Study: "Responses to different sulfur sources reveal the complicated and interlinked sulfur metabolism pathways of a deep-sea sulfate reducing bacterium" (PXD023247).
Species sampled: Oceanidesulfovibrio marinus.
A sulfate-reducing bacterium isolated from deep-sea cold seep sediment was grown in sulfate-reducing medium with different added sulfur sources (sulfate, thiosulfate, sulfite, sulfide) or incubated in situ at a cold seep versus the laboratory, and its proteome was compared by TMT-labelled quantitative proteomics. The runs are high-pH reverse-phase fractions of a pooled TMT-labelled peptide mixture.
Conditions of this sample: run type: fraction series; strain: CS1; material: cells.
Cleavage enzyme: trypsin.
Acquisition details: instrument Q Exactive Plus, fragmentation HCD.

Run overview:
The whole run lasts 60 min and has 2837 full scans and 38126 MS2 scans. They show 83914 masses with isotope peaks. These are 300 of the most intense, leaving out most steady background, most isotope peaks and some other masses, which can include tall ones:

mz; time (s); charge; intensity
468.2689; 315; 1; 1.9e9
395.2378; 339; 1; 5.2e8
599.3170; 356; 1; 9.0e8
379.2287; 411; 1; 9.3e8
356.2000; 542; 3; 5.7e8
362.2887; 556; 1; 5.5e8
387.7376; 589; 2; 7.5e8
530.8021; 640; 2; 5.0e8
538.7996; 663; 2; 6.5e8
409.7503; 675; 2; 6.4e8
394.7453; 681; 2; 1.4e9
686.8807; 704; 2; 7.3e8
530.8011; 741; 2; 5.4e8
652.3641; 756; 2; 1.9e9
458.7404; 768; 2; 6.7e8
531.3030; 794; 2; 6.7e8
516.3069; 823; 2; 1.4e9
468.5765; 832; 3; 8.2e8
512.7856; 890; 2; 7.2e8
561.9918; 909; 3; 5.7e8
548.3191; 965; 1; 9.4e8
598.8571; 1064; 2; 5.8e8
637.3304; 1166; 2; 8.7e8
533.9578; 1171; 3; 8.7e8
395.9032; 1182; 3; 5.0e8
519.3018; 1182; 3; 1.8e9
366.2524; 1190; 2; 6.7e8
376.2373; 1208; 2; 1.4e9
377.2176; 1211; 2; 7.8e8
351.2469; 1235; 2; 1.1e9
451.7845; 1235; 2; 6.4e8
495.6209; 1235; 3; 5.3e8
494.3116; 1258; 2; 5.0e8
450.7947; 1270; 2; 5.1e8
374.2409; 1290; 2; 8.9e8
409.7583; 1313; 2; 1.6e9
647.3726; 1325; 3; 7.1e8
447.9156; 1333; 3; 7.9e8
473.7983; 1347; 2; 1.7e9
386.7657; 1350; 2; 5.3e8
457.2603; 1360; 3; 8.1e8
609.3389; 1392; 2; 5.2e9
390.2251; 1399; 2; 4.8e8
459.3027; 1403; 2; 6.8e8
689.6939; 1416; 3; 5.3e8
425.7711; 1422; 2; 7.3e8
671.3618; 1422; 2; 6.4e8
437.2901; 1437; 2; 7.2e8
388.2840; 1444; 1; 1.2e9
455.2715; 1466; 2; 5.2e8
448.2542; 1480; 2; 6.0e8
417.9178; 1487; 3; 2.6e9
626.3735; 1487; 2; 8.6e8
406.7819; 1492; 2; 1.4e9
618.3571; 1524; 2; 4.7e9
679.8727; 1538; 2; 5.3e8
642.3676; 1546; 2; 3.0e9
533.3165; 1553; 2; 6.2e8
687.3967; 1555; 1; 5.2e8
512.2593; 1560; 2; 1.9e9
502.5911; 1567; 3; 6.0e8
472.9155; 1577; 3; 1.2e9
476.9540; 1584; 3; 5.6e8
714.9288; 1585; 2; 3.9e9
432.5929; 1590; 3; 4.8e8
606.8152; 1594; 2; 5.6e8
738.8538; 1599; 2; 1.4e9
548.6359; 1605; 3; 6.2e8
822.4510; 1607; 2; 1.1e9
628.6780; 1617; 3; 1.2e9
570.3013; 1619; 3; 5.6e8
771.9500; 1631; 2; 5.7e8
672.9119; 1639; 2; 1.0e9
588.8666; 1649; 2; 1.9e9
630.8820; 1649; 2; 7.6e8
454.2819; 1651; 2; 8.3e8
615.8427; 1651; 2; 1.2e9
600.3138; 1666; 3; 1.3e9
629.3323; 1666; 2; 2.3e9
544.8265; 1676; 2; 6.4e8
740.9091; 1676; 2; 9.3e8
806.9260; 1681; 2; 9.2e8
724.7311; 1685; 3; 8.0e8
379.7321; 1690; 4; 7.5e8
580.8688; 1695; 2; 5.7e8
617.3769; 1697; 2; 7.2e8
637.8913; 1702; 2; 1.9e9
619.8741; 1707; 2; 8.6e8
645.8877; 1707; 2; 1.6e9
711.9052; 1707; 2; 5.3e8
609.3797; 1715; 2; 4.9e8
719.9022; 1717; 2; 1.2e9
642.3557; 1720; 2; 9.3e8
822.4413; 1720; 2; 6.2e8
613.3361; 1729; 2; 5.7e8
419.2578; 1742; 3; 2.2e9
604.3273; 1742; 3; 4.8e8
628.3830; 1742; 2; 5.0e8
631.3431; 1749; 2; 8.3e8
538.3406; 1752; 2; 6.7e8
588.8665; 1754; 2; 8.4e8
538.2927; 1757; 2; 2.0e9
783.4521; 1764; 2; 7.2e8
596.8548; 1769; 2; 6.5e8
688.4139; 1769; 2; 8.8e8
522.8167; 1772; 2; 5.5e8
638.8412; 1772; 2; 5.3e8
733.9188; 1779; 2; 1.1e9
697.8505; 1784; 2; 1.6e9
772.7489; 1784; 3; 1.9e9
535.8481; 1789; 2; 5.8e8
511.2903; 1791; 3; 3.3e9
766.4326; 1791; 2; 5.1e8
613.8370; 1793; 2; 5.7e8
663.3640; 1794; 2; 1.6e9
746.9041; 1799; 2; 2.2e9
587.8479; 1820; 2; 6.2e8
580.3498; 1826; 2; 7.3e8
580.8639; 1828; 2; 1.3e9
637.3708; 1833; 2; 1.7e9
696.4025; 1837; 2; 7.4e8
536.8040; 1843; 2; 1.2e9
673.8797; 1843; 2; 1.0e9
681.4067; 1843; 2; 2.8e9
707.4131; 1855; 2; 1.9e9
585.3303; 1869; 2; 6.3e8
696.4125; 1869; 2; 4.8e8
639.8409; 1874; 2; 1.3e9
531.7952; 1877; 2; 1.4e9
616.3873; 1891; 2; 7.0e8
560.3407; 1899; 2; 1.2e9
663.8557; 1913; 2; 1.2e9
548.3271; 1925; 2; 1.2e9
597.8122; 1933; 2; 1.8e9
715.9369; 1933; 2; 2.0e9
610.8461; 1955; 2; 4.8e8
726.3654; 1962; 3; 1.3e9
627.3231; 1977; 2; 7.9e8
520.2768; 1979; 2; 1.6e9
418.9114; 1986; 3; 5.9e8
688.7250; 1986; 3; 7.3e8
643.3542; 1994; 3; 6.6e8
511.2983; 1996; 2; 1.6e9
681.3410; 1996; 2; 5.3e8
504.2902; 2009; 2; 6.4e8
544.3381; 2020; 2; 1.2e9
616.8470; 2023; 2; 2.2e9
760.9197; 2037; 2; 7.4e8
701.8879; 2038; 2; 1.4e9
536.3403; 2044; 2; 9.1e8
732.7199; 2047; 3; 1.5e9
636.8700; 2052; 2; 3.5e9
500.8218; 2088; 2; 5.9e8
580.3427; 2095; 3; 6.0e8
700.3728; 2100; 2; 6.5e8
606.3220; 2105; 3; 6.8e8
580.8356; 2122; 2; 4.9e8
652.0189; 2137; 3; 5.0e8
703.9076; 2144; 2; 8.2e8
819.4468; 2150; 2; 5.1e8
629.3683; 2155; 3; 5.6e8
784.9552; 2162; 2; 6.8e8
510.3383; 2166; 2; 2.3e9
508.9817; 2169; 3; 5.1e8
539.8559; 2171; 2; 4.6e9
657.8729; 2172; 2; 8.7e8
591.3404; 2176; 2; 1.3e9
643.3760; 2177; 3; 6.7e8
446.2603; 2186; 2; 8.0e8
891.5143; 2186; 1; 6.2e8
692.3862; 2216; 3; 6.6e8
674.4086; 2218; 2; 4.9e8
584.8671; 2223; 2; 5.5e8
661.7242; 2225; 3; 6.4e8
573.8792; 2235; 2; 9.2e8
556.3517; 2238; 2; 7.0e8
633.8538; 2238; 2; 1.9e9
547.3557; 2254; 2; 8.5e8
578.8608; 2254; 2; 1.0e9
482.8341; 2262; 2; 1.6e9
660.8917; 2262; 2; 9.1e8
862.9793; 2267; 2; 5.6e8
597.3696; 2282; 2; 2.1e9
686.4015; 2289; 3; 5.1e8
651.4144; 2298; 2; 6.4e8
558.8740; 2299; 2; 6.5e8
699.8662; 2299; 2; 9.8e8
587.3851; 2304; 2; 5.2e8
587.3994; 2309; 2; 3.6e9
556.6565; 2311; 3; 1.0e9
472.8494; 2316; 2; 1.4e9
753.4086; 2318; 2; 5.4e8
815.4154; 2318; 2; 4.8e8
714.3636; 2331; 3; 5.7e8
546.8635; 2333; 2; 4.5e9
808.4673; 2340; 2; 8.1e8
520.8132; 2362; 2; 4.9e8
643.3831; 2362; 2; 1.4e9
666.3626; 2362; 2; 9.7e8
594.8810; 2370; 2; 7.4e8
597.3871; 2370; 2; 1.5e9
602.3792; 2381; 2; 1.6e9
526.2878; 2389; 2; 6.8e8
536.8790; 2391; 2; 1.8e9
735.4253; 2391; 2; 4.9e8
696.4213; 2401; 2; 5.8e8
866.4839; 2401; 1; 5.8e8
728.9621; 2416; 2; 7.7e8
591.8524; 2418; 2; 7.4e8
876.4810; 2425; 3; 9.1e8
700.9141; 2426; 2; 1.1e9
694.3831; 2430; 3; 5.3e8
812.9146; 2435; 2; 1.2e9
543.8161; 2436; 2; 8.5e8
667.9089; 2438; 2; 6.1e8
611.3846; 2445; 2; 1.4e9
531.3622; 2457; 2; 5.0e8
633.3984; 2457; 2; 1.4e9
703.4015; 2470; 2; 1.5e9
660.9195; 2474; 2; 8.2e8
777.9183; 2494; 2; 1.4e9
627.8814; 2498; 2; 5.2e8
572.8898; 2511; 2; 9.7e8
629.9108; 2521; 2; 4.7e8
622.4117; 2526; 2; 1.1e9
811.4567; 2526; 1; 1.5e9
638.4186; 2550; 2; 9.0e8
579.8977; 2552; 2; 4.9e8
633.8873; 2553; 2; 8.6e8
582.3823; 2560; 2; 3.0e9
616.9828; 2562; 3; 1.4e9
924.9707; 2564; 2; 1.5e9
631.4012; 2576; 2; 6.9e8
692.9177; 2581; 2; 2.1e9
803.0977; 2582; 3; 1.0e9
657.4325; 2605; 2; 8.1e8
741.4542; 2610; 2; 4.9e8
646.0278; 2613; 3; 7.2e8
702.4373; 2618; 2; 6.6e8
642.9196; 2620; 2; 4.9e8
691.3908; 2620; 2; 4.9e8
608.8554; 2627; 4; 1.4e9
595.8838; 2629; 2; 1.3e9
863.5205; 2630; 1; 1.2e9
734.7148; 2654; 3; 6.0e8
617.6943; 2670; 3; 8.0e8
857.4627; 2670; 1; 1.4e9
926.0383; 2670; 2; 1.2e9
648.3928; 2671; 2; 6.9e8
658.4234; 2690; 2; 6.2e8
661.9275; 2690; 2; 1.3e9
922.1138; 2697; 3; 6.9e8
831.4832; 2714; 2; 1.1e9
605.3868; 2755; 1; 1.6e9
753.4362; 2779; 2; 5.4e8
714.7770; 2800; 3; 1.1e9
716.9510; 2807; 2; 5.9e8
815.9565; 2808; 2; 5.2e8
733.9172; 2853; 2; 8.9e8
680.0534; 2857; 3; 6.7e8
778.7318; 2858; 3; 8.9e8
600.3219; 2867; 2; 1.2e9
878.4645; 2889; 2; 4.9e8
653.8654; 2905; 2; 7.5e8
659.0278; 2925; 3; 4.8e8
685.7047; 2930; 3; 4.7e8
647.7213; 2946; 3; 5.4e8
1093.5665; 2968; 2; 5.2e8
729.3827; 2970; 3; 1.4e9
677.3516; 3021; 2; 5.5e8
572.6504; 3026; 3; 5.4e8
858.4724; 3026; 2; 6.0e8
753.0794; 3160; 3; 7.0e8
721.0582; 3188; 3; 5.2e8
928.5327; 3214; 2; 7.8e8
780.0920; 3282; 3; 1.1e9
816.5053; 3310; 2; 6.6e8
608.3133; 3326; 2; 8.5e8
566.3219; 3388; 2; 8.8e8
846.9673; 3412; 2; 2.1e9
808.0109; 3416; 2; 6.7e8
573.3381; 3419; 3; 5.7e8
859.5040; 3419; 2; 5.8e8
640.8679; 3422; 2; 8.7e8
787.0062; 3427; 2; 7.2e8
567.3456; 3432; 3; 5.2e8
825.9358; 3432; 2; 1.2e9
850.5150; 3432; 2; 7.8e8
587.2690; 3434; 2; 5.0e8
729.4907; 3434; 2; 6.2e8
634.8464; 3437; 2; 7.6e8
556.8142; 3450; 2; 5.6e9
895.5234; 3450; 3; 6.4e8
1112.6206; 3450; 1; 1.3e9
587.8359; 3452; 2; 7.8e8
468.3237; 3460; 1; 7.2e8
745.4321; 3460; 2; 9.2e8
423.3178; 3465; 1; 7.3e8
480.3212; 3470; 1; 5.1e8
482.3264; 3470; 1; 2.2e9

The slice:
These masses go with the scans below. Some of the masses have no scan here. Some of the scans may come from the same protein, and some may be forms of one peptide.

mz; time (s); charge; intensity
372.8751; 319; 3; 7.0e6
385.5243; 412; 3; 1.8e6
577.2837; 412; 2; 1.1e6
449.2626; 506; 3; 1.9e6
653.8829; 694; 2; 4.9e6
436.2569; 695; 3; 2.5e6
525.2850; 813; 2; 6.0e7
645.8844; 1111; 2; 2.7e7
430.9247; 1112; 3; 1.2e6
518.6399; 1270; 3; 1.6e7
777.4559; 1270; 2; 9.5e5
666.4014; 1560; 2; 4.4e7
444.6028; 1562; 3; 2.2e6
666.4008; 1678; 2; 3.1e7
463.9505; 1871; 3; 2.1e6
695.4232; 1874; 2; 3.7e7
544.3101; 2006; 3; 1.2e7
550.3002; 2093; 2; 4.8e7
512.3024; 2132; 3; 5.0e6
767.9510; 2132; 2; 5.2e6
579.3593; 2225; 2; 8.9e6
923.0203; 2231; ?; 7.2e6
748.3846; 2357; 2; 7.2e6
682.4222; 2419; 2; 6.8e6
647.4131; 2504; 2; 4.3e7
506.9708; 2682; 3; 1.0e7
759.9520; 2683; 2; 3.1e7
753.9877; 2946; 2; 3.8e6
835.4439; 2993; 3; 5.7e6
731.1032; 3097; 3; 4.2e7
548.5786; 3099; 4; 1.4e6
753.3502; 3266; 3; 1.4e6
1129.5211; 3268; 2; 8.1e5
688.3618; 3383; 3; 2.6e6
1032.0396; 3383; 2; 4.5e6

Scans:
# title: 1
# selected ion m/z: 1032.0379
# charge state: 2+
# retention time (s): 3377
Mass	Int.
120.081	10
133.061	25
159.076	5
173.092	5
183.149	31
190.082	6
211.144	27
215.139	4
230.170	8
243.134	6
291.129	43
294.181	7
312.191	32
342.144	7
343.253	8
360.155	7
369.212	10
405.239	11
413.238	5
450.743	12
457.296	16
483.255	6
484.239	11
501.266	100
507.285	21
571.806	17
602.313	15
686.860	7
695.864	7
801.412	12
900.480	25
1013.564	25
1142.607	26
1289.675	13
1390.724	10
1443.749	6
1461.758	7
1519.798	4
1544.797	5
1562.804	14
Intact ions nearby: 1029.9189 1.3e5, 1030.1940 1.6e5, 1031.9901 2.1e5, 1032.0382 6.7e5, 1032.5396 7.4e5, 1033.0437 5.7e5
Best hit: (tmt)-INPSC(cam)VIEFTATPITGN
Posterior probability: 0.99
Assigned peaks: 501.266 [y5]; 291.129 [y3]; 312.191 [int. TPI]; 183.149 [int. PI-CO]; 211.144 [int. PI]; 1142.607 [b8]; 133.061 [y1]; 900.480 [b6]; 1013.564 [b7]; 457.296 [b2]; 602.313 [y6]; 1562.804 [b12]; 1289.675 [b9]; 801.412 [b5]; 484.239 [y5-NH3]; 1390.724 [b10]; 120.081 [immonium F]; 369.212 [int. PITG]; 230.170 [whole tag]; 343.253 [b1]; 1461.758 [b11]; 294.181 [int. TPI-H2O]; 483.255 [y5-H2O]; 243.134 [int. IE]; 1443.749 [b11-H2O]; 190.082 [y2]; 1544.797 [b12-H2O]; 173.092 [int. TA]; 413.238 [int. TPIT]; 159.076 [int. TG]; 215.139 [int. IT]

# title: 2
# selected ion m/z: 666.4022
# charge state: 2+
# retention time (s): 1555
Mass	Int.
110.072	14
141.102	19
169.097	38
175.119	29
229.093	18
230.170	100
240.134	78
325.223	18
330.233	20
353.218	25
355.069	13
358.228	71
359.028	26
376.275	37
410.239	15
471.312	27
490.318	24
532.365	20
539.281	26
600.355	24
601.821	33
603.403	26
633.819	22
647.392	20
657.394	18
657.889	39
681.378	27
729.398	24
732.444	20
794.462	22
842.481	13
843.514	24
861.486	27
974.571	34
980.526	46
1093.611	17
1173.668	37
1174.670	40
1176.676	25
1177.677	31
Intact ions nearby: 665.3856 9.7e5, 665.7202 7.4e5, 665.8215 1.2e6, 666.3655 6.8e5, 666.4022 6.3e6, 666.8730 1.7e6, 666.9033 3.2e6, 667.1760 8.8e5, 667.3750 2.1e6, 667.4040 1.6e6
Best hit: (tmt)-QIEELNK(tmt)
Posterior probability: 0.99
Assigned peaks: 230.170 [whole tag]; 358.228 [b1]; 657.889 [prec-NH3 2+]; 376.275 [y1]; 974.571 [y6]; 861.486 [y5]; 471.312 [b2]; 603.403 [y3]; 600.355 [b3]; 729.398 [b4]; 490.318 [y2]; 330.233 [a1]; 732.444 [y4]; 657.394 [prec-H2O 2+]; 842.481 [b5]

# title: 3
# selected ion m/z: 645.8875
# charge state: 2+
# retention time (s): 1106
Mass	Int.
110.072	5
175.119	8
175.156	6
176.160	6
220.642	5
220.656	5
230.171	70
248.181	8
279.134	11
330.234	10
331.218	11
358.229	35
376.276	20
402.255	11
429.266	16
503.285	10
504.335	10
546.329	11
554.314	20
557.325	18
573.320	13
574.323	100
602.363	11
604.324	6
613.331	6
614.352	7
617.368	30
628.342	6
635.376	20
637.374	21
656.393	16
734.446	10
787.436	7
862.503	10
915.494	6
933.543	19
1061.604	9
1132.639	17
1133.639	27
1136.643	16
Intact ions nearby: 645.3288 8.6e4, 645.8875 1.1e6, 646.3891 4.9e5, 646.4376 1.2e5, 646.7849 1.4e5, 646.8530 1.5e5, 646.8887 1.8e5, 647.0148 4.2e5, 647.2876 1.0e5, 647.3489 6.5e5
Best hit: (tmt)-QAQVMQK(tmt)
Posterior probability: 0.99
Assigned peaks: 230.171 [whole tag]; 358.229 [b1]; 617.368 [y3-H2O]; 637.374 [prec-NH3 2+]; 376.276 [y1]; 635.376 [y3]; 933.543 [y6]; 557.325 [b3]; 656.393 [b4]; 429.266 [b2]; 734.446 [y4]; 330.234 [a1]; 862.503 [y5]; 504.335 [y2]; 787.436 [b5]; 915.494 [b6]

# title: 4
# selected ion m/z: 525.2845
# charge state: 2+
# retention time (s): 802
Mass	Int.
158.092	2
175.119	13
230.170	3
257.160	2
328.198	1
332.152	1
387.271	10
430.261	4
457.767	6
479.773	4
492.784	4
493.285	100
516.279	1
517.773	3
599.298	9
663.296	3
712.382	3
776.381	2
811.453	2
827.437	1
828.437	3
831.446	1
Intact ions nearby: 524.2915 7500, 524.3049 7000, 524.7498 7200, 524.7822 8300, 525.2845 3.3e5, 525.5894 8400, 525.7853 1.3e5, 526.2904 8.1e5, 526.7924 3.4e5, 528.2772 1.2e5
Best hit: (tmt)-GM(ox)NDLVR
Posterior probability: 0.99
Assigned peaks: 493.285 [prec-CH4SO 2+]; 175.119 [y1]; 387.271 [y3]; 599.298 [b4-CH4SO]; 663.296 [b4]; 712.382 [b5-CH4SO]; 230.170 [whole tag]; 158.092 [y1-NH3]; 811.453 [b6-CH4SO]; 257.160 [y2-NH3]; 776.381 [b5]; 516.279 [prec-H2O 2+]

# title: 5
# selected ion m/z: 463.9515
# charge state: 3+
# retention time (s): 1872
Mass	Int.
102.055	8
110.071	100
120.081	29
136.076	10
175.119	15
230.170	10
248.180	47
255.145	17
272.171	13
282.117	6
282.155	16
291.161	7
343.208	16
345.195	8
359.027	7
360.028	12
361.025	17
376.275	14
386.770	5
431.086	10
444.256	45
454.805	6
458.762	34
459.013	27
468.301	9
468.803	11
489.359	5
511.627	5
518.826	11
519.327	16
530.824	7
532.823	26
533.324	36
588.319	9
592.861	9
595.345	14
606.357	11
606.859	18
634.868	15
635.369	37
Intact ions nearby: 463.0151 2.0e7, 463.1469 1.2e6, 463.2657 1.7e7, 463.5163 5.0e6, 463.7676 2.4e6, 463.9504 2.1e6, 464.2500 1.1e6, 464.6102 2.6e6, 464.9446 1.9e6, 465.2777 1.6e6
Best hit: (tmt)-EQTIEALK(tmt)
Posterior probability: 0.85
Assigned peaks: 376.275 [y1]; 230.170 [whole tag]; 588.319 [b3]; 102.055 [immonium E]; 489.359 [y2]

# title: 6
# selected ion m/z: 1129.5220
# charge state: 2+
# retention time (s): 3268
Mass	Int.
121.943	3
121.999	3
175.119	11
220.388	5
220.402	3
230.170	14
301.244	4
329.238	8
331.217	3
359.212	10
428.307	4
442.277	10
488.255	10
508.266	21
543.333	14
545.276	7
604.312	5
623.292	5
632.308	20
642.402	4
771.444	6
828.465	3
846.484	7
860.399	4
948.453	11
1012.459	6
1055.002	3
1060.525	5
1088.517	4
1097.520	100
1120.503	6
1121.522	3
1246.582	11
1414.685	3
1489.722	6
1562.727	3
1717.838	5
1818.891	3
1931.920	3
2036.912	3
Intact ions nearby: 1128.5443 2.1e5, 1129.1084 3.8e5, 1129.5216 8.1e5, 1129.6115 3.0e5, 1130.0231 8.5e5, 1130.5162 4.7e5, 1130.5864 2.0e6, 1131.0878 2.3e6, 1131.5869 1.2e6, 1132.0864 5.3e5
Best hit: (tmt)-EEGSPMSIADLM(ox)EDFWR
Posterior probability: 0.99
Assigned peaks: 1097.520 [prec-CH4SO 2+]; 508.266 [y3]; 632.308 [b4]; 230.170 [whole tag]; 1246.582 [b10]; 175.119 [y1]; 948.453 [y7-CH4SO]; 488.255 [b2]; 359.212 [b1]; 545.276 [b3]; 1120.503 [prec-H2O 2+]; 1012.459 [y7]; 604.312 [a4]; 623.292 [y4]; 1060.525 [b8]; 860.399 [b6]; 1562.727 [y13-CH4SO]; 331.217 [a1]

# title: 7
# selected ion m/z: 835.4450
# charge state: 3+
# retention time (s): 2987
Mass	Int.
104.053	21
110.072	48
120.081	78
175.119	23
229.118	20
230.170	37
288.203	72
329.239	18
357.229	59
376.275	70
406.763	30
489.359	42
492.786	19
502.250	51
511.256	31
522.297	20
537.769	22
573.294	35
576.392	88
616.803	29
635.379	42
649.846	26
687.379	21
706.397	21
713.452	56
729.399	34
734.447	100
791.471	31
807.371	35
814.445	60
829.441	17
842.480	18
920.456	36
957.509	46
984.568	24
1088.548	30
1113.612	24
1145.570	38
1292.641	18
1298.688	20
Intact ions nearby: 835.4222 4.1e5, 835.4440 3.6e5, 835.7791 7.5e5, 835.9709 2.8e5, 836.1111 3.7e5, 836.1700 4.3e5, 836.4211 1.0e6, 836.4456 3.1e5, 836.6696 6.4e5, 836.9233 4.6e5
Best hit: (tmt)-VEDGVLDMGFVEGDVHSLK(tmt)
Posterior probability: 0.99
Assigned peaks: 576.392 [y3]; 120.081 [immonium F]; 376.275 [y1]; 357.229 [y4 2+]; 713.452 [y4]; 110.072 [immonium H]; 957.509 [b7]; 489.359 [y2]; 1145.570 [b9]; 230.170 [whole tag]; 729.399 [b5]; 1088.548 [b8]; 406.763 [y5 2+]; 1113.612 [y8]; 984.568 [y7]; 104.053 [immonium M]; 229.118 [int. LD]; 492.786 [y7 2+]; 842.480 [b6]; 329.239 [b1]; 1292.641 [b10]; 829.441 [prec-H2O 3+]

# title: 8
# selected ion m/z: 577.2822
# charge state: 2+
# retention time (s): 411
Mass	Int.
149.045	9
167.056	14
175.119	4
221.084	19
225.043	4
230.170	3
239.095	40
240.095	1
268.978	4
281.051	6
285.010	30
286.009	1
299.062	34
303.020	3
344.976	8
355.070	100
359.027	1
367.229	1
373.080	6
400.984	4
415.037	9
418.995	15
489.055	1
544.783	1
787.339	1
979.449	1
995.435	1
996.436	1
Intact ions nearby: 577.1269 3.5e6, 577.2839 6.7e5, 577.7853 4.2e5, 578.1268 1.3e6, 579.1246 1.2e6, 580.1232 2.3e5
Best hit: (tmt)-HYYGNDR
Posterior probability: 0.90
Assigned peaks: 175.119 [y1]; 230.170 [whole tag]; 367.229 [b1]; 787.339 [y6]; 979.449 [b6]

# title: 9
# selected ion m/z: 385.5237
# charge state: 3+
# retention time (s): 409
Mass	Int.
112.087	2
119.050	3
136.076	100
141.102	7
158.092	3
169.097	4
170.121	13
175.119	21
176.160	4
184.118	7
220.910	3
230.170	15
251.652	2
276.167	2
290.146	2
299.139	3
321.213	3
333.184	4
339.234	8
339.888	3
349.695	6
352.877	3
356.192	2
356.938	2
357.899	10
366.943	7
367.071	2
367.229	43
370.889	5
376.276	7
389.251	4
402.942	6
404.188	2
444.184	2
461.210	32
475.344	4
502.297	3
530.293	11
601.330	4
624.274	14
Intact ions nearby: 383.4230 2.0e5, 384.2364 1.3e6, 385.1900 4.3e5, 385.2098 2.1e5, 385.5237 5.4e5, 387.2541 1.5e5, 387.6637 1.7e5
Best hit: (tmt)-HYYGNDR picked at isotope +1
Posterior probability: 0.90
Assigned peaks: 136.076 [immonium Y]; 367.229 [b1]; 461.210 [y4]; 175.119 [y1]; 230.170 [whole tag]; 624.274 [y5]; 530.293 [b2]; 339.234 [a1]; 184.118 [b1 2+]; 158.092 [y1-NH3]; 502.297 [a2]; 444.184 [y4-NH3]; 404.188 [y3]; 112.087 [immonium R-NH3]; 290.146 [y2]

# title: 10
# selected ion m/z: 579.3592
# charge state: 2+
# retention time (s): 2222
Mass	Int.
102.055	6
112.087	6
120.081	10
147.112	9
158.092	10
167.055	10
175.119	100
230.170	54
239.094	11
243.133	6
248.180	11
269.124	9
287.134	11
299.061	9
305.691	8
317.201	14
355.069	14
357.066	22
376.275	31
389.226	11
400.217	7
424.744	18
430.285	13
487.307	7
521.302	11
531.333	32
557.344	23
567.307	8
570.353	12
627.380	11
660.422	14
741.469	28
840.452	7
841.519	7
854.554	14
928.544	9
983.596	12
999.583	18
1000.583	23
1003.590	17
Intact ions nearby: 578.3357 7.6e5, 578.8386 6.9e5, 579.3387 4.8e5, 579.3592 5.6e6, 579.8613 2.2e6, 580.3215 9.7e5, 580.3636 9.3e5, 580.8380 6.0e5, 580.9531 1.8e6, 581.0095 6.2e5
Best hit: (tmt)-SLTPLLER
Posterior probability: 0.99
Assigned peaks: 175.119 [y1]; 230.170 [whole tag]; 531.333 [b3]; 741.469 [b5]; 854.554 [b6]; 317.201 [b1]; 430.285 [b2]; 983.596 [b7]; 570.353 [prec-H2O 2+]; 627.380 [y5]; 287.134 [y2-NH3]; 158.092 [y1-NH3]; 841.519 [y7]; 400.217 [y3-NH3]; 243.133 [int. LE]; 112.087 [immonium R-NH3]; 102.055 [immonium E]

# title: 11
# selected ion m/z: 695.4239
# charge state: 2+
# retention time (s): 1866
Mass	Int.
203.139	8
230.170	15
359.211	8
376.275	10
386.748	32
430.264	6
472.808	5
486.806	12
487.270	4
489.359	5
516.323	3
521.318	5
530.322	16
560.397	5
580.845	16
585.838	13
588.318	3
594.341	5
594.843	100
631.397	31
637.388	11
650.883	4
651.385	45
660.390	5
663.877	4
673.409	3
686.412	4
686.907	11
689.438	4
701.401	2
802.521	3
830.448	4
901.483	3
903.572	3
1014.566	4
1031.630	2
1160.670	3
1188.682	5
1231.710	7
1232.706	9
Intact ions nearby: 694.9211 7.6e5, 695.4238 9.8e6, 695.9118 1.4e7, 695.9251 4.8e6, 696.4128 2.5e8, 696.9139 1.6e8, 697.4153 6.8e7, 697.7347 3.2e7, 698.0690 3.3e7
Same neutral mass as scan 5, at another charge and at about the same time. Recurring here: scan 5's b3, y1 and y2.
Best hit: (tmt)-EQTIEALK(tmt)
Posterior probability: 0.99
Assigned peaks: 230.170 [whole tag]; 686.907 [prec-NH3 2+]; 376.275 [y1]; 359.211 [b1]; 560.397 [y3]; 489.359 [y2]; 689.438 [y4]; 686.412 [prec-H2O 2+]; 487.270 [b2]; 830.448 [b5]; 1014.566 [b7]; 673.409 [a4]; 901.483 [b6]; 903.572 [y6]; 588.318 [b3]; 802.521 [y5]; 516.323 [y7 2+]; 701.401 [b4]; 1031.630 [y7]

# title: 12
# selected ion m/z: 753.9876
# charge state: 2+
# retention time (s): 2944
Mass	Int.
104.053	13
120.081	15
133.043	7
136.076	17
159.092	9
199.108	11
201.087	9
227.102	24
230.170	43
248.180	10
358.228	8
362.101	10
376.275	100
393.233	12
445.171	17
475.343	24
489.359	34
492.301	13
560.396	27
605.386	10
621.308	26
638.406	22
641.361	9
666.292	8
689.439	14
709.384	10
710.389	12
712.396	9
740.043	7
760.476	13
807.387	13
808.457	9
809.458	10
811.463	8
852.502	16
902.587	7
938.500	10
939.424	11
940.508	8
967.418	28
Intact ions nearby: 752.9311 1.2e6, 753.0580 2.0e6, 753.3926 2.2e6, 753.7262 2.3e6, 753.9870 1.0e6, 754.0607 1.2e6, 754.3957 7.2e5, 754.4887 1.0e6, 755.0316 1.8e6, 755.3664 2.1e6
Best hit: (tmt)-YVITIQALK(tmt)
Posterior probability: 0.99
Assigned peaks: 376.275 [y1]; 230.170 [whole tag]; 489.359 [y2]; 560.396 [y3]; 136.076 [immonium Y]; 492.301 [b2]; 393.233 [b1]; 605.386 [b3]; 902.587 [y6]

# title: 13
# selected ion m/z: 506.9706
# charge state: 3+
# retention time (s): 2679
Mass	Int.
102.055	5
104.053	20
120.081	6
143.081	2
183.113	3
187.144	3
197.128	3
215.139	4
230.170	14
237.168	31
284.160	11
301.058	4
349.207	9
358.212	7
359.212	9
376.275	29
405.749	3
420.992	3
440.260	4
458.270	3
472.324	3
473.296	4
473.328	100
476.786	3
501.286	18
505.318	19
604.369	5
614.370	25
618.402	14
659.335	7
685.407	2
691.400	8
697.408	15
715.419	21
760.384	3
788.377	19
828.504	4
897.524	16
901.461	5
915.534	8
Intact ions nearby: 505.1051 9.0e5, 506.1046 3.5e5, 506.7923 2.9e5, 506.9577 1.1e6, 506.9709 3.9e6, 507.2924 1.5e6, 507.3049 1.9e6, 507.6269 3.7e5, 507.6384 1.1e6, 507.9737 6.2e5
Best hit: (tmt)-DGVLTLSMPK(tmt)
Posterior probability: 0.99
Assigned peaks: 473.328 [y2]; 237.168 [y2 2+]; 376.275 [y1]; 614.370 [b4]; 715.419 [b5]; 104.053 [immonium M]; 501.286 [b3]; 897.524 [b7-H2O]; 697.408 [b5-H2O]; 230.170 [whole tag]; 691.400 [y4]; 915.534 [b7]; 604.369 [y3]; 828.504 [b6]; 473.296 [a3]; 215.139 [int. LT]; 187.144 [int. LT-CO]; 197.128 [int. LT-H2O]
Probable second peptide in the scan: (tmt)-EWNELLEK(tmt) [z=3] - 505.318 [y2]; 618.402 [y3]; 659.335 [b3]; 788.377 [b4]; 901.461 [b5]

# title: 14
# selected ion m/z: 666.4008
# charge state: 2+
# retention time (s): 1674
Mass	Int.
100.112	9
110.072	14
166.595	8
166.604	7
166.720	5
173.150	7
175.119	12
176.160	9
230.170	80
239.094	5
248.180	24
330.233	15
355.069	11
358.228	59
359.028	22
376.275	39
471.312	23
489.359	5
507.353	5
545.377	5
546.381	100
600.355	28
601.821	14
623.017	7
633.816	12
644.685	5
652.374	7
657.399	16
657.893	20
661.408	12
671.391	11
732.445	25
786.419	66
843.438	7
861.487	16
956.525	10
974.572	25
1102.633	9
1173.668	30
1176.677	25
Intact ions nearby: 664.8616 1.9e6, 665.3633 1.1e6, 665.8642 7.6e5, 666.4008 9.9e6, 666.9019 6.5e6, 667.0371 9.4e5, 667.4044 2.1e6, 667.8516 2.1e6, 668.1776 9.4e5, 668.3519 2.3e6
Best hit: (tmt)-QIEELNK(tmt)
Posterior probability: 0.50
Runners-up: (tmt)-QIEENLK(tmt) (prob. 0.35)
The peaks leave doubt about the order of one residue pair.
Assigned peaks (first sequence): 230.170 [whole tag]; 358.228 [b1]; 376.275 [y1]; 600.355 [b3]; 732.445 [y4]; 974.572 [y6]; 471.312 [b2]; 657.893 [prec-NH3 2+]; 861.487 [y5]; 657.399 [prec-H2O 2+]; 330.233 [a1]; 956.525 [b6]

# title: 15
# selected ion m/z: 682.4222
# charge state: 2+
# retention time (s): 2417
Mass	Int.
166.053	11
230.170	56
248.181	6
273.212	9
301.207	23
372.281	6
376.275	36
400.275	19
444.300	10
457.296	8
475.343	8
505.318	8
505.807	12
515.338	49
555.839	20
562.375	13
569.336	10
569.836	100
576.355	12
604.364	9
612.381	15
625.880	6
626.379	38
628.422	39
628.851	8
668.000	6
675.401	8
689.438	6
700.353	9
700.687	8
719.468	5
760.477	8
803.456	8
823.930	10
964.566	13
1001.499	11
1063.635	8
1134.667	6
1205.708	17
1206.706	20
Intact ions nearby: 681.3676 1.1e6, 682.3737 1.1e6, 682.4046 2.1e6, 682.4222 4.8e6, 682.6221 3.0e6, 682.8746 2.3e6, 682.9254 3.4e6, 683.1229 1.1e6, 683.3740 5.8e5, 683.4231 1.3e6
Best hit: (tmt)-MLTLNSVK(tmt)
Posterior probability: 0.45
Runners-up: (tmt)-AVAFGEALK(tmt) (prob. 0.15)
More than one peptide fits the precursor and some of the fragments.
Assigned peaks (first sequence): 230.170 [whole tag]; 376.275 [y1]; 562.375 [y3]; 475.343 [y2]

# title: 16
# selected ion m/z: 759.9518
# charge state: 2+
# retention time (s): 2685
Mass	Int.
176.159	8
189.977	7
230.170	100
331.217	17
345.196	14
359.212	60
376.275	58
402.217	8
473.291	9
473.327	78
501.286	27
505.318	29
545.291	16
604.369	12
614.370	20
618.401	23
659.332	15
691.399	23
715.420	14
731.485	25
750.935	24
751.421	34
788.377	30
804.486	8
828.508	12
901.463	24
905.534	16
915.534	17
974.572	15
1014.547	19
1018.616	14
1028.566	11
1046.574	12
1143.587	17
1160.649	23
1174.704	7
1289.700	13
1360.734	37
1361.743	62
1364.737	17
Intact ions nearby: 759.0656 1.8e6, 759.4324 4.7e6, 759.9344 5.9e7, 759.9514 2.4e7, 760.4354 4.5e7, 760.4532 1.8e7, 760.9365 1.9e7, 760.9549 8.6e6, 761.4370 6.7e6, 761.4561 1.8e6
Same neutral mass as scan 13, at another charge and at about the same time. Shared peaks include scan 13's b4, b5, b6, b7, y1, y2, y3 and y4.
Best hit: (tmt)-DGVLTLSMPK(tmt)
Posterior probability: 0.99
Assigned peaks: 230.170 [whole tag]; 473.327 [y2]; 376.275 [y1]; 501.286 [b3]; 691.399 [y4]; 614.370 [b4]; 915.534 [b7]; 905.534 [y6]; 345.196 [b1]; 715.420 [b5]; 1018.616 [y7]; 828.508 [b6]; 604.369 [y3]; 1046.574 [b8]; 1028.566 [b8-H2O]; 473.291 [a3]; 804.486 [y5]; 402.217 [b2]; 1174.704 [y9]

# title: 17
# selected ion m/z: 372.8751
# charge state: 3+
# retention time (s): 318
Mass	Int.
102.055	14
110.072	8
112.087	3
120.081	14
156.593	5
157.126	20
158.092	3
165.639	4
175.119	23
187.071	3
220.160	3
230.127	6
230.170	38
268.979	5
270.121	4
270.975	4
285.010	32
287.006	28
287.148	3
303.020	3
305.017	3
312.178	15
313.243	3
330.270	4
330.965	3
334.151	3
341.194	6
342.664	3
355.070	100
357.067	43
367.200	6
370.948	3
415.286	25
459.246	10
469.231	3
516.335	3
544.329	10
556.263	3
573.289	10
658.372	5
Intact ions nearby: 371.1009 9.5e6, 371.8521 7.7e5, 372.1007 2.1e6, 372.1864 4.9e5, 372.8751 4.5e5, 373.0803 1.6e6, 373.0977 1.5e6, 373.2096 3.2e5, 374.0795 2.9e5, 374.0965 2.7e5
Best hit: K(tmt)GENFHR
Posterior probability: 0.80
Assigned peaks: 230.170 [whole tag]; 415.286 [b2]; 175.119 [y1]; 312.178 [y2]; 102.055 [immonium E]; 120.081 [immonium F]; 544.329 [b3]; 459.246 [y3]; 573.289 [y4]; 110.072 [immonium H]; 230.127 [y3 2+]; 367.200 [prec-NH3 3+]; 658.372 [b4]; 156.593 [y2 2+]; 330.270 [a1]; 342.664 [y5-H2O 2+]; 556.263 [y4-NH3]; 158.092 [y1-NH3]; 516.335 [a3]; 112.087 [immonium R-NH3]; 287.148 [y4 2+]

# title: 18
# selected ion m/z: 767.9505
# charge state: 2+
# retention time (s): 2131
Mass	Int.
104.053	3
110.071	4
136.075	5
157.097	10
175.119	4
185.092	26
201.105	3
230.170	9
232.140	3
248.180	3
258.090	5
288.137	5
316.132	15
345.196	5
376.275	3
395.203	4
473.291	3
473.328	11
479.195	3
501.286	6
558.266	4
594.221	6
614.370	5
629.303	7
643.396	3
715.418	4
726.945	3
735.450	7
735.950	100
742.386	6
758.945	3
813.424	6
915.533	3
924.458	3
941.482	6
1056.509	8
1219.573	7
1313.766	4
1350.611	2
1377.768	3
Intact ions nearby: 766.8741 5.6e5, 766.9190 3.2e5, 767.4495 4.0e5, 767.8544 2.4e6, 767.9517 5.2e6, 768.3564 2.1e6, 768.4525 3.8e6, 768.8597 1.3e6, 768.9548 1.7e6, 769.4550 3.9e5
Relative to scan 13, the neutral mass is about 16.00 Da heavier. Shared peaks include scan 13's b3, b4, b5, b7, y1 and y2.
Best hit: (tmt)-DGVLTLSM(ox)PK(tmt)
Posterior probability: 0.90
Assigned peaks: 735.950 [prec-CH4SO 2+]; 473.328 [y2]; 230.170 [whole tag]; 501.286 [b3]; 614.370 [b4]; 345.196 [b1]; 715.418 [b5]; 104.053 [immonium M]; 376.275 [y1]; 643.396 [y4-CH4SO]; 473.291 [a3]; 758.945 [prec-H2O 2+]; 915.533 [b7]

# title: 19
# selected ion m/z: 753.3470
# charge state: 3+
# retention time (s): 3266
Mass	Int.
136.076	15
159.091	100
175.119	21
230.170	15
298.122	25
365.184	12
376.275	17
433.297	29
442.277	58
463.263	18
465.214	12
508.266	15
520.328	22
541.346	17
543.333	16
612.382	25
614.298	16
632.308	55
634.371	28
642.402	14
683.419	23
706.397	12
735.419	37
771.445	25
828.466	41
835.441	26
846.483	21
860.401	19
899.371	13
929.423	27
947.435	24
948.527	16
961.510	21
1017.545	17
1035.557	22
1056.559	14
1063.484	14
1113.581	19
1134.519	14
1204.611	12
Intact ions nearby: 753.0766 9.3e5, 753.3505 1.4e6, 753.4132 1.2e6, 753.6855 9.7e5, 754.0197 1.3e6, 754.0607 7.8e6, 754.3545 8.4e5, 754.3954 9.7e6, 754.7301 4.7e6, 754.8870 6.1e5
Same neutral mass as scan 6, in a different charge state and at about the same time. Recurring here: scan 6's b4, b6, y1 and y3.
Best hit: (tmt)-EEGSPMSIADLM(ox)EDFWR
Posterior probability: 0.90
Assigned peaks: 159.091 [immonium W]; 632.308 [b4]; 929.423 [b7-H2O]; 947.435 [b7]; 175.119 [y1]; 860.401 [b6]; 614.298 [b4-H2O]; 508.266 [y3]; 230.170 [whole tag]; 1063.484 [y8-CH4SO]; 1134.519 [y9-CH4SO]; 899.371 [y6]
Probable second peptide in the scan: (tmt)-VVDVEGPMGWDYAAVPLGR [z=3] - 442.277 [y4]; 541.346 [y5]; 543.333 [b3]; 612.382 [y6]; 642.402 [b4]; 683.419 [y7]; 771.445 [b5]; 828.466 [b6]; 846.483 [y8]; 961.510 [y9]; 1056.559 [b8]; 1113.581 [b9]; 1204.611 [y11]

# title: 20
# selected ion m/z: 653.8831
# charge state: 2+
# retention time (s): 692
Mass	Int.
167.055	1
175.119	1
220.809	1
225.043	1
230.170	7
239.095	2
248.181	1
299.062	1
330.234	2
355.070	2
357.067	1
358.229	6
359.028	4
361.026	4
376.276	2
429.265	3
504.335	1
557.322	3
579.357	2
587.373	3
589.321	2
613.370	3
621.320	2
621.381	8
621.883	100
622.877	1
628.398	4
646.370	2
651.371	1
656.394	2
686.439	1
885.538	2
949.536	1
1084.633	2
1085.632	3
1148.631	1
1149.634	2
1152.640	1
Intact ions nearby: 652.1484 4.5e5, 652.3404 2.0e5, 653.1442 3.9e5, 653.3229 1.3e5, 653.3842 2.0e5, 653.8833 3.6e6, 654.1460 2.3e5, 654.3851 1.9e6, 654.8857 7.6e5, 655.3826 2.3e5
Relative to scan 3, this peptide measures about 15.99 Da heavier. Shared peaks include that scan's b1, b2, b3, b4, y1 and y2. Shifted by that mass: that scan's y3 to 651.371, y6 to 949.536.
Best hit: (tmt)-QAQVM(ox)QK(tmt)
Posterior probability: 0.90
Assigned peaks: 621.883 [prec-CH4SO 2+]; 230.170 [whole tag]; 358.229 [b1]; 628.398 [a4]; 557.322 [b3]; 587.373 [y3-CH4SO]; 429.265 [b2]; 376.276 [y1]; 656.394 [b4]; 885.538 [y6-CH4SO]; 330.234 [a1]; 504.335 [y2]; 949.536 [y6]; 651.371 [y3]; 686.439 [y4-CH4SO]

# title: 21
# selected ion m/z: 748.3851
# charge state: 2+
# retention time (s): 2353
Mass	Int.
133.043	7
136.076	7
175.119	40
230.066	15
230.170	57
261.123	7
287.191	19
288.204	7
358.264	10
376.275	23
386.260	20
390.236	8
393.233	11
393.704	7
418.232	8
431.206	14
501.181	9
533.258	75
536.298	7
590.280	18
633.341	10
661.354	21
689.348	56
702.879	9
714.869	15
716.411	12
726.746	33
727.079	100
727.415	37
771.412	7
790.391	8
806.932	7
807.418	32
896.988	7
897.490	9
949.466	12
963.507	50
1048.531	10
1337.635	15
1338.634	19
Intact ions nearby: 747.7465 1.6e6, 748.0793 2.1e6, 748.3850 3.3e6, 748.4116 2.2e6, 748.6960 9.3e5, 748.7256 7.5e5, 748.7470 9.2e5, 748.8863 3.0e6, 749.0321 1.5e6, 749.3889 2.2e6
Best hit: (tmt)-GMDGVPYVC(cam)LR
Posterior probability: 0.99
Assigned peaks: 533.258 [b3]; 230.170 [whole tag]; 689.348 [b5]; 963.507 [y8]; 175.119 [y1]; 807.418 [y6]; 661.354 [a5]; 287.191 [b1]; 590.280 [b4]; 431.206 [y3-NH3]; 949.466 [b7]; 1048.531 [b8]; 418.232 [b2]; 790.391 [y6-NH3]; 390.236 [a2]; 261.123 [int. PY]; 136.076 [immonium Y]; 288.204 [y2]; 133.043 [immonium C(cam)]

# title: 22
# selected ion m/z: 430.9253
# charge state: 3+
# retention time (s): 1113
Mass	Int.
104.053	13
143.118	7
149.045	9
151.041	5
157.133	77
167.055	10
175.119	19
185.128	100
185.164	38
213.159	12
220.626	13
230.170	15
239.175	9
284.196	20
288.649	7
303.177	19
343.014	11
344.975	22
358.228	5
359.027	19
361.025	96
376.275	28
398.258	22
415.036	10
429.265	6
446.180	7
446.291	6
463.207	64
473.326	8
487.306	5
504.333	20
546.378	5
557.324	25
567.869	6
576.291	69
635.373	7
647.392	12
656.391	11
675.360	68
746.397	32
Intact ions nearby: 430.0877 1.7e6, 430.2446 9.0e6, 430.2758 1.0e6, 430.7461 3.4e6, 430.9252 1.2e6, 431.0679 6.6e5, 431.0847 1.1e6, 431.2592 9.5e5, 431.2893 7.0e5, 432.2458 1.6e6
Same neutral mass as scan 3, at another charge and at about the same time. Recurring here: scan 3's b1, b2, b3, b4, y1, y2 and y3.
Best hit: (tmt)-QAQVMQK(tmt)
Posterior probability: 0.90
Assigned peaks: 376.275 [y1]; 557.324 [b3]; 504.333 [y2]; 230.170 [whole tag]; 104.053 [immonium M]; 656.391 [b4]; 635.373 [y3]; 429.265 [b2]; 487.306 [y2-NH3]; 358.228 [b1]

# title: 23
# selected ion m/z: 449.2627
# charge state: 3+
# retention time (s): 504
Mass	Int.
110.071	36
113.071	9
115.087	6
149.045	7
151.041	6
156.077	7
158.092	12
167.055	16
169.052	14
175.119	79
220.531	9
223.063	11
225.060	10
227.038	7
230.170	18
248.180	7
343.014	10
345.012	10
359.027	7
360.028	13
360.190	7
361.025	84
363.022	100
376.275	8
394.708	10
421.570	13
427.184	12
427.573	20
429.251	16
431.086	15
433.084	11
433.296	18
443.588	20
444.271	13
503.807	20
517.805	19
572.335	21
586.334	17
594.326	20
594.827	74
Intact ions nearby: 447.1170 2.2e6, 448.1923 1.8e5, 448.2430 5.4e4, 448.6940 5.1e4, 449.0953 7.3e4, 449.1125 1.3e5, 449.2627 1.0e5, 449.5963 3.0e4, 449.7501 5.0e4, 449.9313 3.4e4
Best hit: (tmt)-K(tmt)GENFHR
Posterior probability: 0.95
Assigned peaks: 175.119 [y1]; 110.071 [immonium H]; 443.588 [prec-NH3 3+]; 517.805 [b5 2+]; 230.170 [whole tag]; 586.334 [b6 2+]; 444.271 [b4 2+]; 158.092 [y1-NH3]

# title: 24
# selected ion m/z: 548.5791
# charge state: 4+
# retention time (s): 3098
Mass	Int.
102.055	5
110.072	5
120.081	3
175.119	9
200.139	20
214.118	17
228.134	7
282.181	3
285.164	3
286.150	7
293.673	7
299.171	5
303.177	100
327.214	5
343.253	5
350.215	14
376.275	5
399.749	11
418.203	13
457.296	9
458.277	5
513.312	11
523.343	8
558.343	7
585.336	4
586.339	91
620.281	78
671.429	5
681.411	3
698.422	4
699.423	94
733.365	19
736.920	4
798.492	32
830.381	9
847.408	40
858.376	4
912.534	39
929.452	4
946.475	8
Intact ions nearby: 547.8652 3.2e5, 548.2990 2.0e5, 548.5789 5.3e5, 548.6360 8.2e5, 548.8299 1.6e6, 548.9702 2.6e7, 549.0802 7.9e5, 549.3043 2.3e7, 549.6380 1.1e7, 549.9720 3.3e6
Best hit: (tmt)-DLPNEITLHPLPVFK(tmt)
Posterior probability: 0.90
Assigned peaks: 523.343 [y2]; 376.275 [y1]; 458.277 [b2]; 110.072 [immonium H]; 102.055 [immonium E]; 736.920 [b11 2+]; 120.081 [immonium F]
Probable second peptide in the scan: (tmt)-INELVNLAMDQR [z=3] - 175.119 [y1]; 303.177 [y2]; 418.203 [y3]; 457.296 [b2]; 586.339 [b3]; 620.281 [y5]; 699.423 [b4]; 733.365 [y6]; 798.492 [b5]; 847.408 [y7]; 912.534 [b6]; 946.475 [y8]

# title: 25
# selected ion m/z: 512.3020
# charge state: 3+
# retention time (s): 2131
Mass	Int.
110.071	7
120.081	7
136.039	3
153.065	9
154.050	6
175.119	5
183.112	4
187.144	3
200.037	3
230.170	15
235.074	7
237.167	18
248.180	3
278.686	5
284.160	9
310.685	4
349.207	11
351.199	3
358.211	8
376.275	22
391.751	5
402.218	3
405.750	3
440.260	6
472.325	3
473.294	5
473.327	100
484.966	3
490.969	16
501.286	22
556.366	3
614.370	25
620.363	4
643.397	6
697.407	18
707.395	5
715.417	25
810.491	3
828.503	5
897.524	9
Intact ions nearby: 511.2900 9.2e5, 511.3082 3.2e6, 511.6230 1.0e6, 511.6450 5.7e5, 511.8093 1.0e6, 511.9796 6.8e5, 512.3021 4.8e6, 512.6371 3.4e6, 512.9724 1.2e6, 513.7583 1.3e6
The same neutral mass as scan 18, at another charge and at about the same time. Recurring here: that scan's b3, b4, b5, y1 and y2.
Best hit: (tmt)-DGVLTLSM(ox)PK(tmt)
Posterior probability: 0.99
Assigned peaks: 473.327 [y2]; 614.370 [b4]; 715.417 [b5]; 376.275 [y1]; 501.286 [b3]; 237.167 [y2 2+]; 697.407 [b5-H2O]; 490.969 [prec-CH4SO 3+]; 230.170 [whole tag]; 897.524 [b7-H2O]; 235.074 [int. SM(ox)]; 643.397 [y4-CH4SO]; 278.686 [y3-CH4SO 2+]; 828.503 [b6]; 473.294 [a3]; 707.395 [y4]; 310.685 [y3 2+]; 620.363 [y3]; 556.366 [y3-CH4SO]; 810.491 [b6-H2O]; 402.218 [b2]

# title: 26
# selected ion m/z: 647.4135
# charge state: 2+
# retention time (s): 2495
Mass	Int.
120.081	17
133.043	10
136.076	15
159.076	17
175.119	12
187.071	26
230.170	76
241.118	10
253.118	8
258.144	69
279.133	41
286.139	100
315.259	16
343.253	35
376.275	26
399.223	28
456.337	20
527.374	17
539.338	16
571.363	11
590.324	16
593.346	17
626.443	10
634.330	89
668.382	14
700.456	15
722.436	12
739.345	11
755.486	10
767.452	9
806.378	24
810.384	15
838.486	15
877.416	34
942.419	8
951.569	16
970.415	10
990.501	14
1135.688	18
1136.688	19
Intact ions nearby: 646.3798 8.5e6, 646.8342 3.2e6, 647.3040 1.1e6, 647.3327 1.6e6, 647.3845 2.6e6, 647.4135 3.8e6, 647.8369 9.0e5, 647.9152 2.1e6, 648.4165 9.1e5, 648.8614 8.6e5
Best hit: (tmt)-LLAVEYK(tmt)
Posterior probability: 0.99
Assigned peaks: 230.170 [whole tag]; 343.253 [b1]; 376.275 [y1]; 456.337 [b2]; 527.374 [b3]; 539.338 [y2]; 315.259 [a1]; 951.569 [y6]; 838.486 [y5]; 136.076 [immonium Y]; 668.382 [y3]; 626.443 [b4]; 755.486 [b5]; 767.452 [y4]

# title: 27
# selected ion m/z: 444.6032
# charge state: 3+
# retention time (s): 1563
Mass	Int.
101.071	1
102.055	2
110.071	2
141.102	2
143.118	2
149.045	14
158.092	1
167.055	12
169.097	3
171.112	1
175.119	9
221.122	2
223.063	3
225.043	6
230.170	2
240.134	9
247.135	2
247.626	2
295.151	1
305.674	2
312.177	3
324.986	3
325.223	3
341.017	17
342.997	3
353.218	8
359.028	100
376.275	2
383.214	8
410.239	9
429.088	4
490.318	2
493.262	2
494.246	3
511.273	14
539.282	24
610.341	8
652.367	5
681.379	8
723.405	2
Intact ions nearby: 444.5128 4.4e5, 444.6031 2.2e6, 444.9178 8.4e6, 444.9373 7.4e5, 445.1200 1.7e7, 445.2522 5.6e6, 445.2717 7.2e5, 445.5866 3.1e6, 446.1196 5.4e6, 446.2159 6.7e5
Best hit: (tmt)-QIEELNK(tmt)
Posterior probability: 0.90
Assigned peaks: 490.318 [y2]; 376.275 [y1]; 230.170 [whole tag]; 102.055 [immonium E]; 101.071 [immonium Q]

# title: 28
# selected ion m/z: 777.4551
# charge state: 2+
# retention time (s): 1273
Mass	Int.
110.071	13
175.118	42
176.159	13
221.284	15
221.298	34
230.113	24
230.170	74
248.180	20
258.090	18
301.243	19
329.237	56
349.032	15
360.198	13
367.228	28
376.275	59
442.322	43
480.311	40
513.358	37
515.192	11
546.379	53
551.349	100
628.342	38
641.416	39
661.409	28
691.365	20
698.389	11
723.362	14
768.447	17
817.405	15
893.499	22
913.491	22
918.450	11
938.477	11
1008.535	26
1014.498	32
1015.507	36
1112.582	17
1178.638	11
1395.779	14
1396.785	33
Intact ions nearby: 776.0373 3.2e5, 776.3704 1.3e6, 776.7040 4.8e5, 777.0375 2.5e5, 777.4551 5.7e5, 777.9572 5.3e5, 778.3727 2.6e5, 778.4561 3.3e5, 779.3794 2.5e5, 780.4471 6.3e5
Best hit: (tmt)-VLAQHDDAVK(tmt)
Posterior probability: 0.99
Assigned peaks: 230.170 [whole tag]; 376.275 [y1]; 329.237 [b1]; 546.379 [y3]; 442.322 [b2]; 641.416 [b4]; 513.358 [b3]; 661.409 [y4]; 1008.535 [b7]; 893.499 [b6]; 913.491 [y6]; 301.243 [a1]; 1112.582 [y8]; 768.447 [prec-H2O 2+]; 110.071 [immonium H]; 1178.638 [b9]

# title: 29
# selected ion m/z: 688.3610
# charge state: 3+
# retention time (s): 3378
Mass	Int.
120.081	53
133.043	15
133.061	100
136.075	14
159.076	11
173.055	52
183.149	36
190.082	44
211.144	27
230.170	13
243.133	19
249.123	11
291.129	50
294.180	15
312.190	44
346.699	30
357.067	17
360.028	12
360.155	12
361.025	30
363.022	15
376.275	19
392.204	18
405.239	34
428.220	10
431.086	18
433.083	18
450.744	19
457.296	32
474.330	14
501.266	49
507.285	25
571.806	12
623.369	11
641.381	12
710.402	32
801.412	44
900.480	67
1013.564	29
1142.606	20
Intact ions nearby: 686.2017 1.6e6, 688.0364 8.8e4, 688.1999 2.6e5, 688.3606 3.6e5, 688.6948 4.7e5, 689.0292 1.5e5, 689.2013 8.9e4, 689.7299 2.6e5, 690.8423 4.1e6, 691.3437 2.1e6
Same neutral mass as scan 1, in a different charge state and at about the same time. Recurring here: that scan's b5, b6, b7, b8, y1, y2, y3 and y5.
Best hit: (tmt)-INPSC(cam)VIEFTATPITGN
Posterior probability: 0.99
Assigned peaks: 133.061 [y1]; 900.480 [b6]; 120.081 [immonium F]; 173.055 [y2-NH3]; 291.129 [y3]; 501.266 [y5]; 190.082 [y2]; 801.412 [b5]; 312.190 [int. TPI]; 183.149 [int. PI-CO]; 457.296 [b2]; 1013.564 [b7]; 211.144 [int. PI]; 1142.606 [b8]; 243.133 [int. IE]; 133.043 [immonium C(cam)]; 294.180 [int. TPI-H2O]; 230.170 [whole tag]; 641.381 [b4]; 159.076 [int. TG]; 623.369 [b4-H2O]; 249.123 [int. FT]

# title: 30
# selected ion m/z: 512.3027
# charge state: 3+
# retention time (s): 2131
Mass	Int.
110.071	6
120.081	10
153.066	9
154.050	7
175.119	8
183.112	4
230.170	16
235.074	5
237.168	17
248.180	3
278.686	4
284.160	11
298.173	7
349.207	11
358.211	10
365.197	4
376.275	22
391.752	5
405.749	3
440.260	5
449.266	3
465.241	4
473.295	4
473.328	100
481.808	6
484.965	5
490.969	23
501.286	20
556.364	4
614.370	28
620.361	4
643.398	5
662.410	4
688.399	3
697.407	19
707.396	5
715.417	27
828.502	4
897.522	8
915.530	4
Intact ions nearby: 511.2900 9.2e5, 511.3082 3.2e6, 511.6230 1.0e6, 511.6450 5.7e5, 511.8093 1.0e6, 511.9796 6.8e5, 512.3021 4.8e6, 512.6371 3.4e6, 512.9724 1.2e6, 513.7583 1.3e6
The same neutral mass as scan 18, at another charge and at about the same time. Recurring here: that scan's b3, b4, b5, b7, y1 and y2.
Best hit: (tmt)-DGVLTLSM(ox)PK(tmt)
Posterior probability: 0.99
Assigned peaks: 473.328 [y2]; 614.370 [b4]; 715.417 [b5]; 490.969 [prec-CH4SO 3+]; 376.275 [y1]; 501.286 [b3]; 697.407 [b5-H2O]; 237.168 [y2 2+]; 230.170 [whole tag]; 897.522 [b7-H2O]; 235.074 [int. SM(ox)]; 643.398 [y4-CH4SO]; 707.396 [y4]; 828.502 [b6]; 556.364 [y3-CH4SO]; 620.361 [y3]; 473.295 [a3]; 915.530 [b7]

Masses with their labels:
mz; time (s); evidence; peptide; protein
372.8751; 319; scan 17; K(tmt)GENFHR (uncertain); Hsp20/alpha crystallin family protein (A0A6P1ZPM8), if the peptide is right
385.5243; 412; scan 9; (tmt)-HYYGNDR picked at isotope +1; Restriction endonuclease subunit R (A0ABX6NGR6)
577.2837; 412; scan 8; (tmt)-HYYGNDR; Restriction endonuclease subunit R (A0ABX6NGR6)
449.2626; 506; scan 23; (tmt)-K(tmt)GENFHR; Hsp20/alpha crystallin family protein (A0A6P1ZPM8)
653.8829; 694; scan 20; (tmt)-QAQVM(ox)QK(tmt); Nucleoid-associated protein DQK91_10165 (A0A6P1ZI40)
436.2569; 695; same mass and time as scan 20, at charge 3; (tmt)-QAQVM(ox)QK(tmt); Nucleoid-associated protein DQK91_10165 (A0A6P1ZI40)
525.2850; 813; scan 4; (tmt)-GM(ox)NDLVR; Nucleoid-associated protein DQK91_10165 (A0A6P1ZI40)
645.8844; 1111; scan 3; (tmt)-QAQVMQK(tmt); Nucleoid-associated protein DQK91_10165 (A0A6P1ZI40)
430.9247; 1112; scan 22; (tmt)-QAQVMQK(tmt); Nucleoid-associated protein DQK91_10165 (A0A6P1ZI40)
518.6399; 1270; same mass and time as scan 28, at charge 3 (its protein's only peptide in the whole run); (tmt)-VLAQHDDAVK(tmt); F0F1 ATP synthase subunit epsilon (A0A6P1ZGX6) (rests on one peptide)
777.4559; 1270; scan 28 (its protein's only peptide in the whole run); (tmt)-VLAQHDDAVK(tmt); F0F1 ATP synthase subunit epsilon (A0A6P1ZGX6) (rests on one peptide)
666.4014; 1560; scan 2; (tmt)-QIEELNK(tmt); Restriction endonuclease subunit R (A0ABX6NGR6)
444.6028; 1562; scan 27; (tmt)-QIEELNK(tmt); Restriction endonuclease subunit R (A0ABX6NGR6)
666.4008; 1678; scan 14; (tmt)-QIEELNK(tmt) (only a guess); Restriction endonuclease subunit R (A0ABX6NGR6), if the peptide is right
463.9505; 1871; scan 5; (tmt)-EQTIEALK(tmt); Restriction endonuclease subunit R (A0ABX6NGR6)
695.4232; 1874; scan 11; (tmt)-EQTIEALK(tmt); Restriction endonuclease subunit R (A0ABX6NGR6)
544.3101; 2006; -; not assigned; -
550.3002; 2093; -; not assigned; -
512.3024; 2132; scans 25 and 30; (tmt)-DGVLTLSM(ox)PK(tmt); Hsp20/alpha crystallin family protein (A0A6P1ZPM8)
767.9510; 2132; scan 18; (tmt)-DGVLTLSM(ox)PK(tmt); Hsp20/alpha crystallin family protein (A0A6P1ZPM8)
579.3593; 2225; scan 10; (tmt)-SLTPLLER; LysR family transcriptional regulator (A0A6P1ZPF6)
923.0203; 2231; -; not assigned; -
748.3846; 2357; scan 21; (tmt)-GMDGVPYVC(cam)LR; Restriction endonuclease subunit R (A0ABX6NGR6)
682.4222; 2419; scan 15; (tmt)-MLTLNSVK(tmt) (only a guess); succinate dehydrogenase (A0A6P1ZE78), if the peptide is right
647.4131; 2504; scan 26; (tmt)-LLAVEYK(tmt); Restriction endonuclease subunit R (A0ABX6NGR6)
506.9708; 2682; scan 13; (tmt)-DGVLTLSMPK(tmt); Hsp20/alpha crystallin family protein (A0A6P1ZPM8)
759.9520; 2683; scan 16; (tmt)-DGVLTLSMPK(tmt); Hsp20/alpha crystallin family protein (A0A6P1ZPM8)
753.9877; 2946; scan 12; (tmt)-YVITIQALK(tmt); Restriction endonuclease subunit R (A0ABX6NGR6)
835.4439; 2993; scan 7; (tmt)-VEDGVLDMGFVEGDVHSLK(tmt); LysR family transcriptional regulator (A0A6P1ZPF6)
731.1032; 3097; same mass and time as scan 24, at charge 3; (tmt)-DLPNEITLHPLPVFK(tmt); succinate dehydrogenase (A0A6P1ZE78)
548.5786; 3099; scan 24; (tmt)-DLPNEITLHPLPVFK(tmt); succinate dehydrogenase (A0A6P1ZE78)
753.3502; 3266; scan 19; (tmt)-EEGSPMSIADLM(ox)EDFWR; Hsp20/alpha crystallin family protein (A0A6P1ZPM8)
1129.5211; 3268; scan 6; (tmt)-EEGSPMSIADLM(ox)EDFWR; Hsp20/alpha crystallin family protein (A0A6P1ZPM8)
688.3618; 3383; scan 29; (tmt)-INPSC(cam)VIEFTATPITGN; Restriction endonuclease subunit R (A0ABX6NGR6)
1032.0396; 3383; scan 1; (tmt)-INPSC(cam)VIEFTATPITGN; Restriction endonuclease subunit R (A0ABX6NGR6)

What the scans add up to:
- Scans 1, 2, 5, 8, 9, 11, 12, 21, 26, 27 and 29: 7 peptides of Restriction endonuclease subunit R (E8L03_10900, A0ABX6NGR6). These scans cover residues 53-63, 104-111, 233-249, 361-369, 409-415, 754-760 and 820-826 of its 878 residues. Scan 14 may belong here too.
- Scans 3, 4, 20 and 22: 2 peptides of Nucleoid-associated protein DQK91_10165 (DQK91_10165, A0A6P1ZI40). These scans cover residues 3-16 of its 103 residues.
- Scans 6, 13, 16, 18, 19, 23, 25 and 30: 3 peptides of Hsp20/alpha crystallin family protein (DQK91_00595, A0A6P1ZPM8). These scans cover residues 15-31, 93-99 and 128-137 of its 150 residues. Scan 17 may belong here too.
- Scans 7 and 10: 2 peptides of LysR family transcriptional regulator (DQK91_00480, A0A6P1ZPF6). These scans cover residues 134-152 and 274-281 of its 313 residues.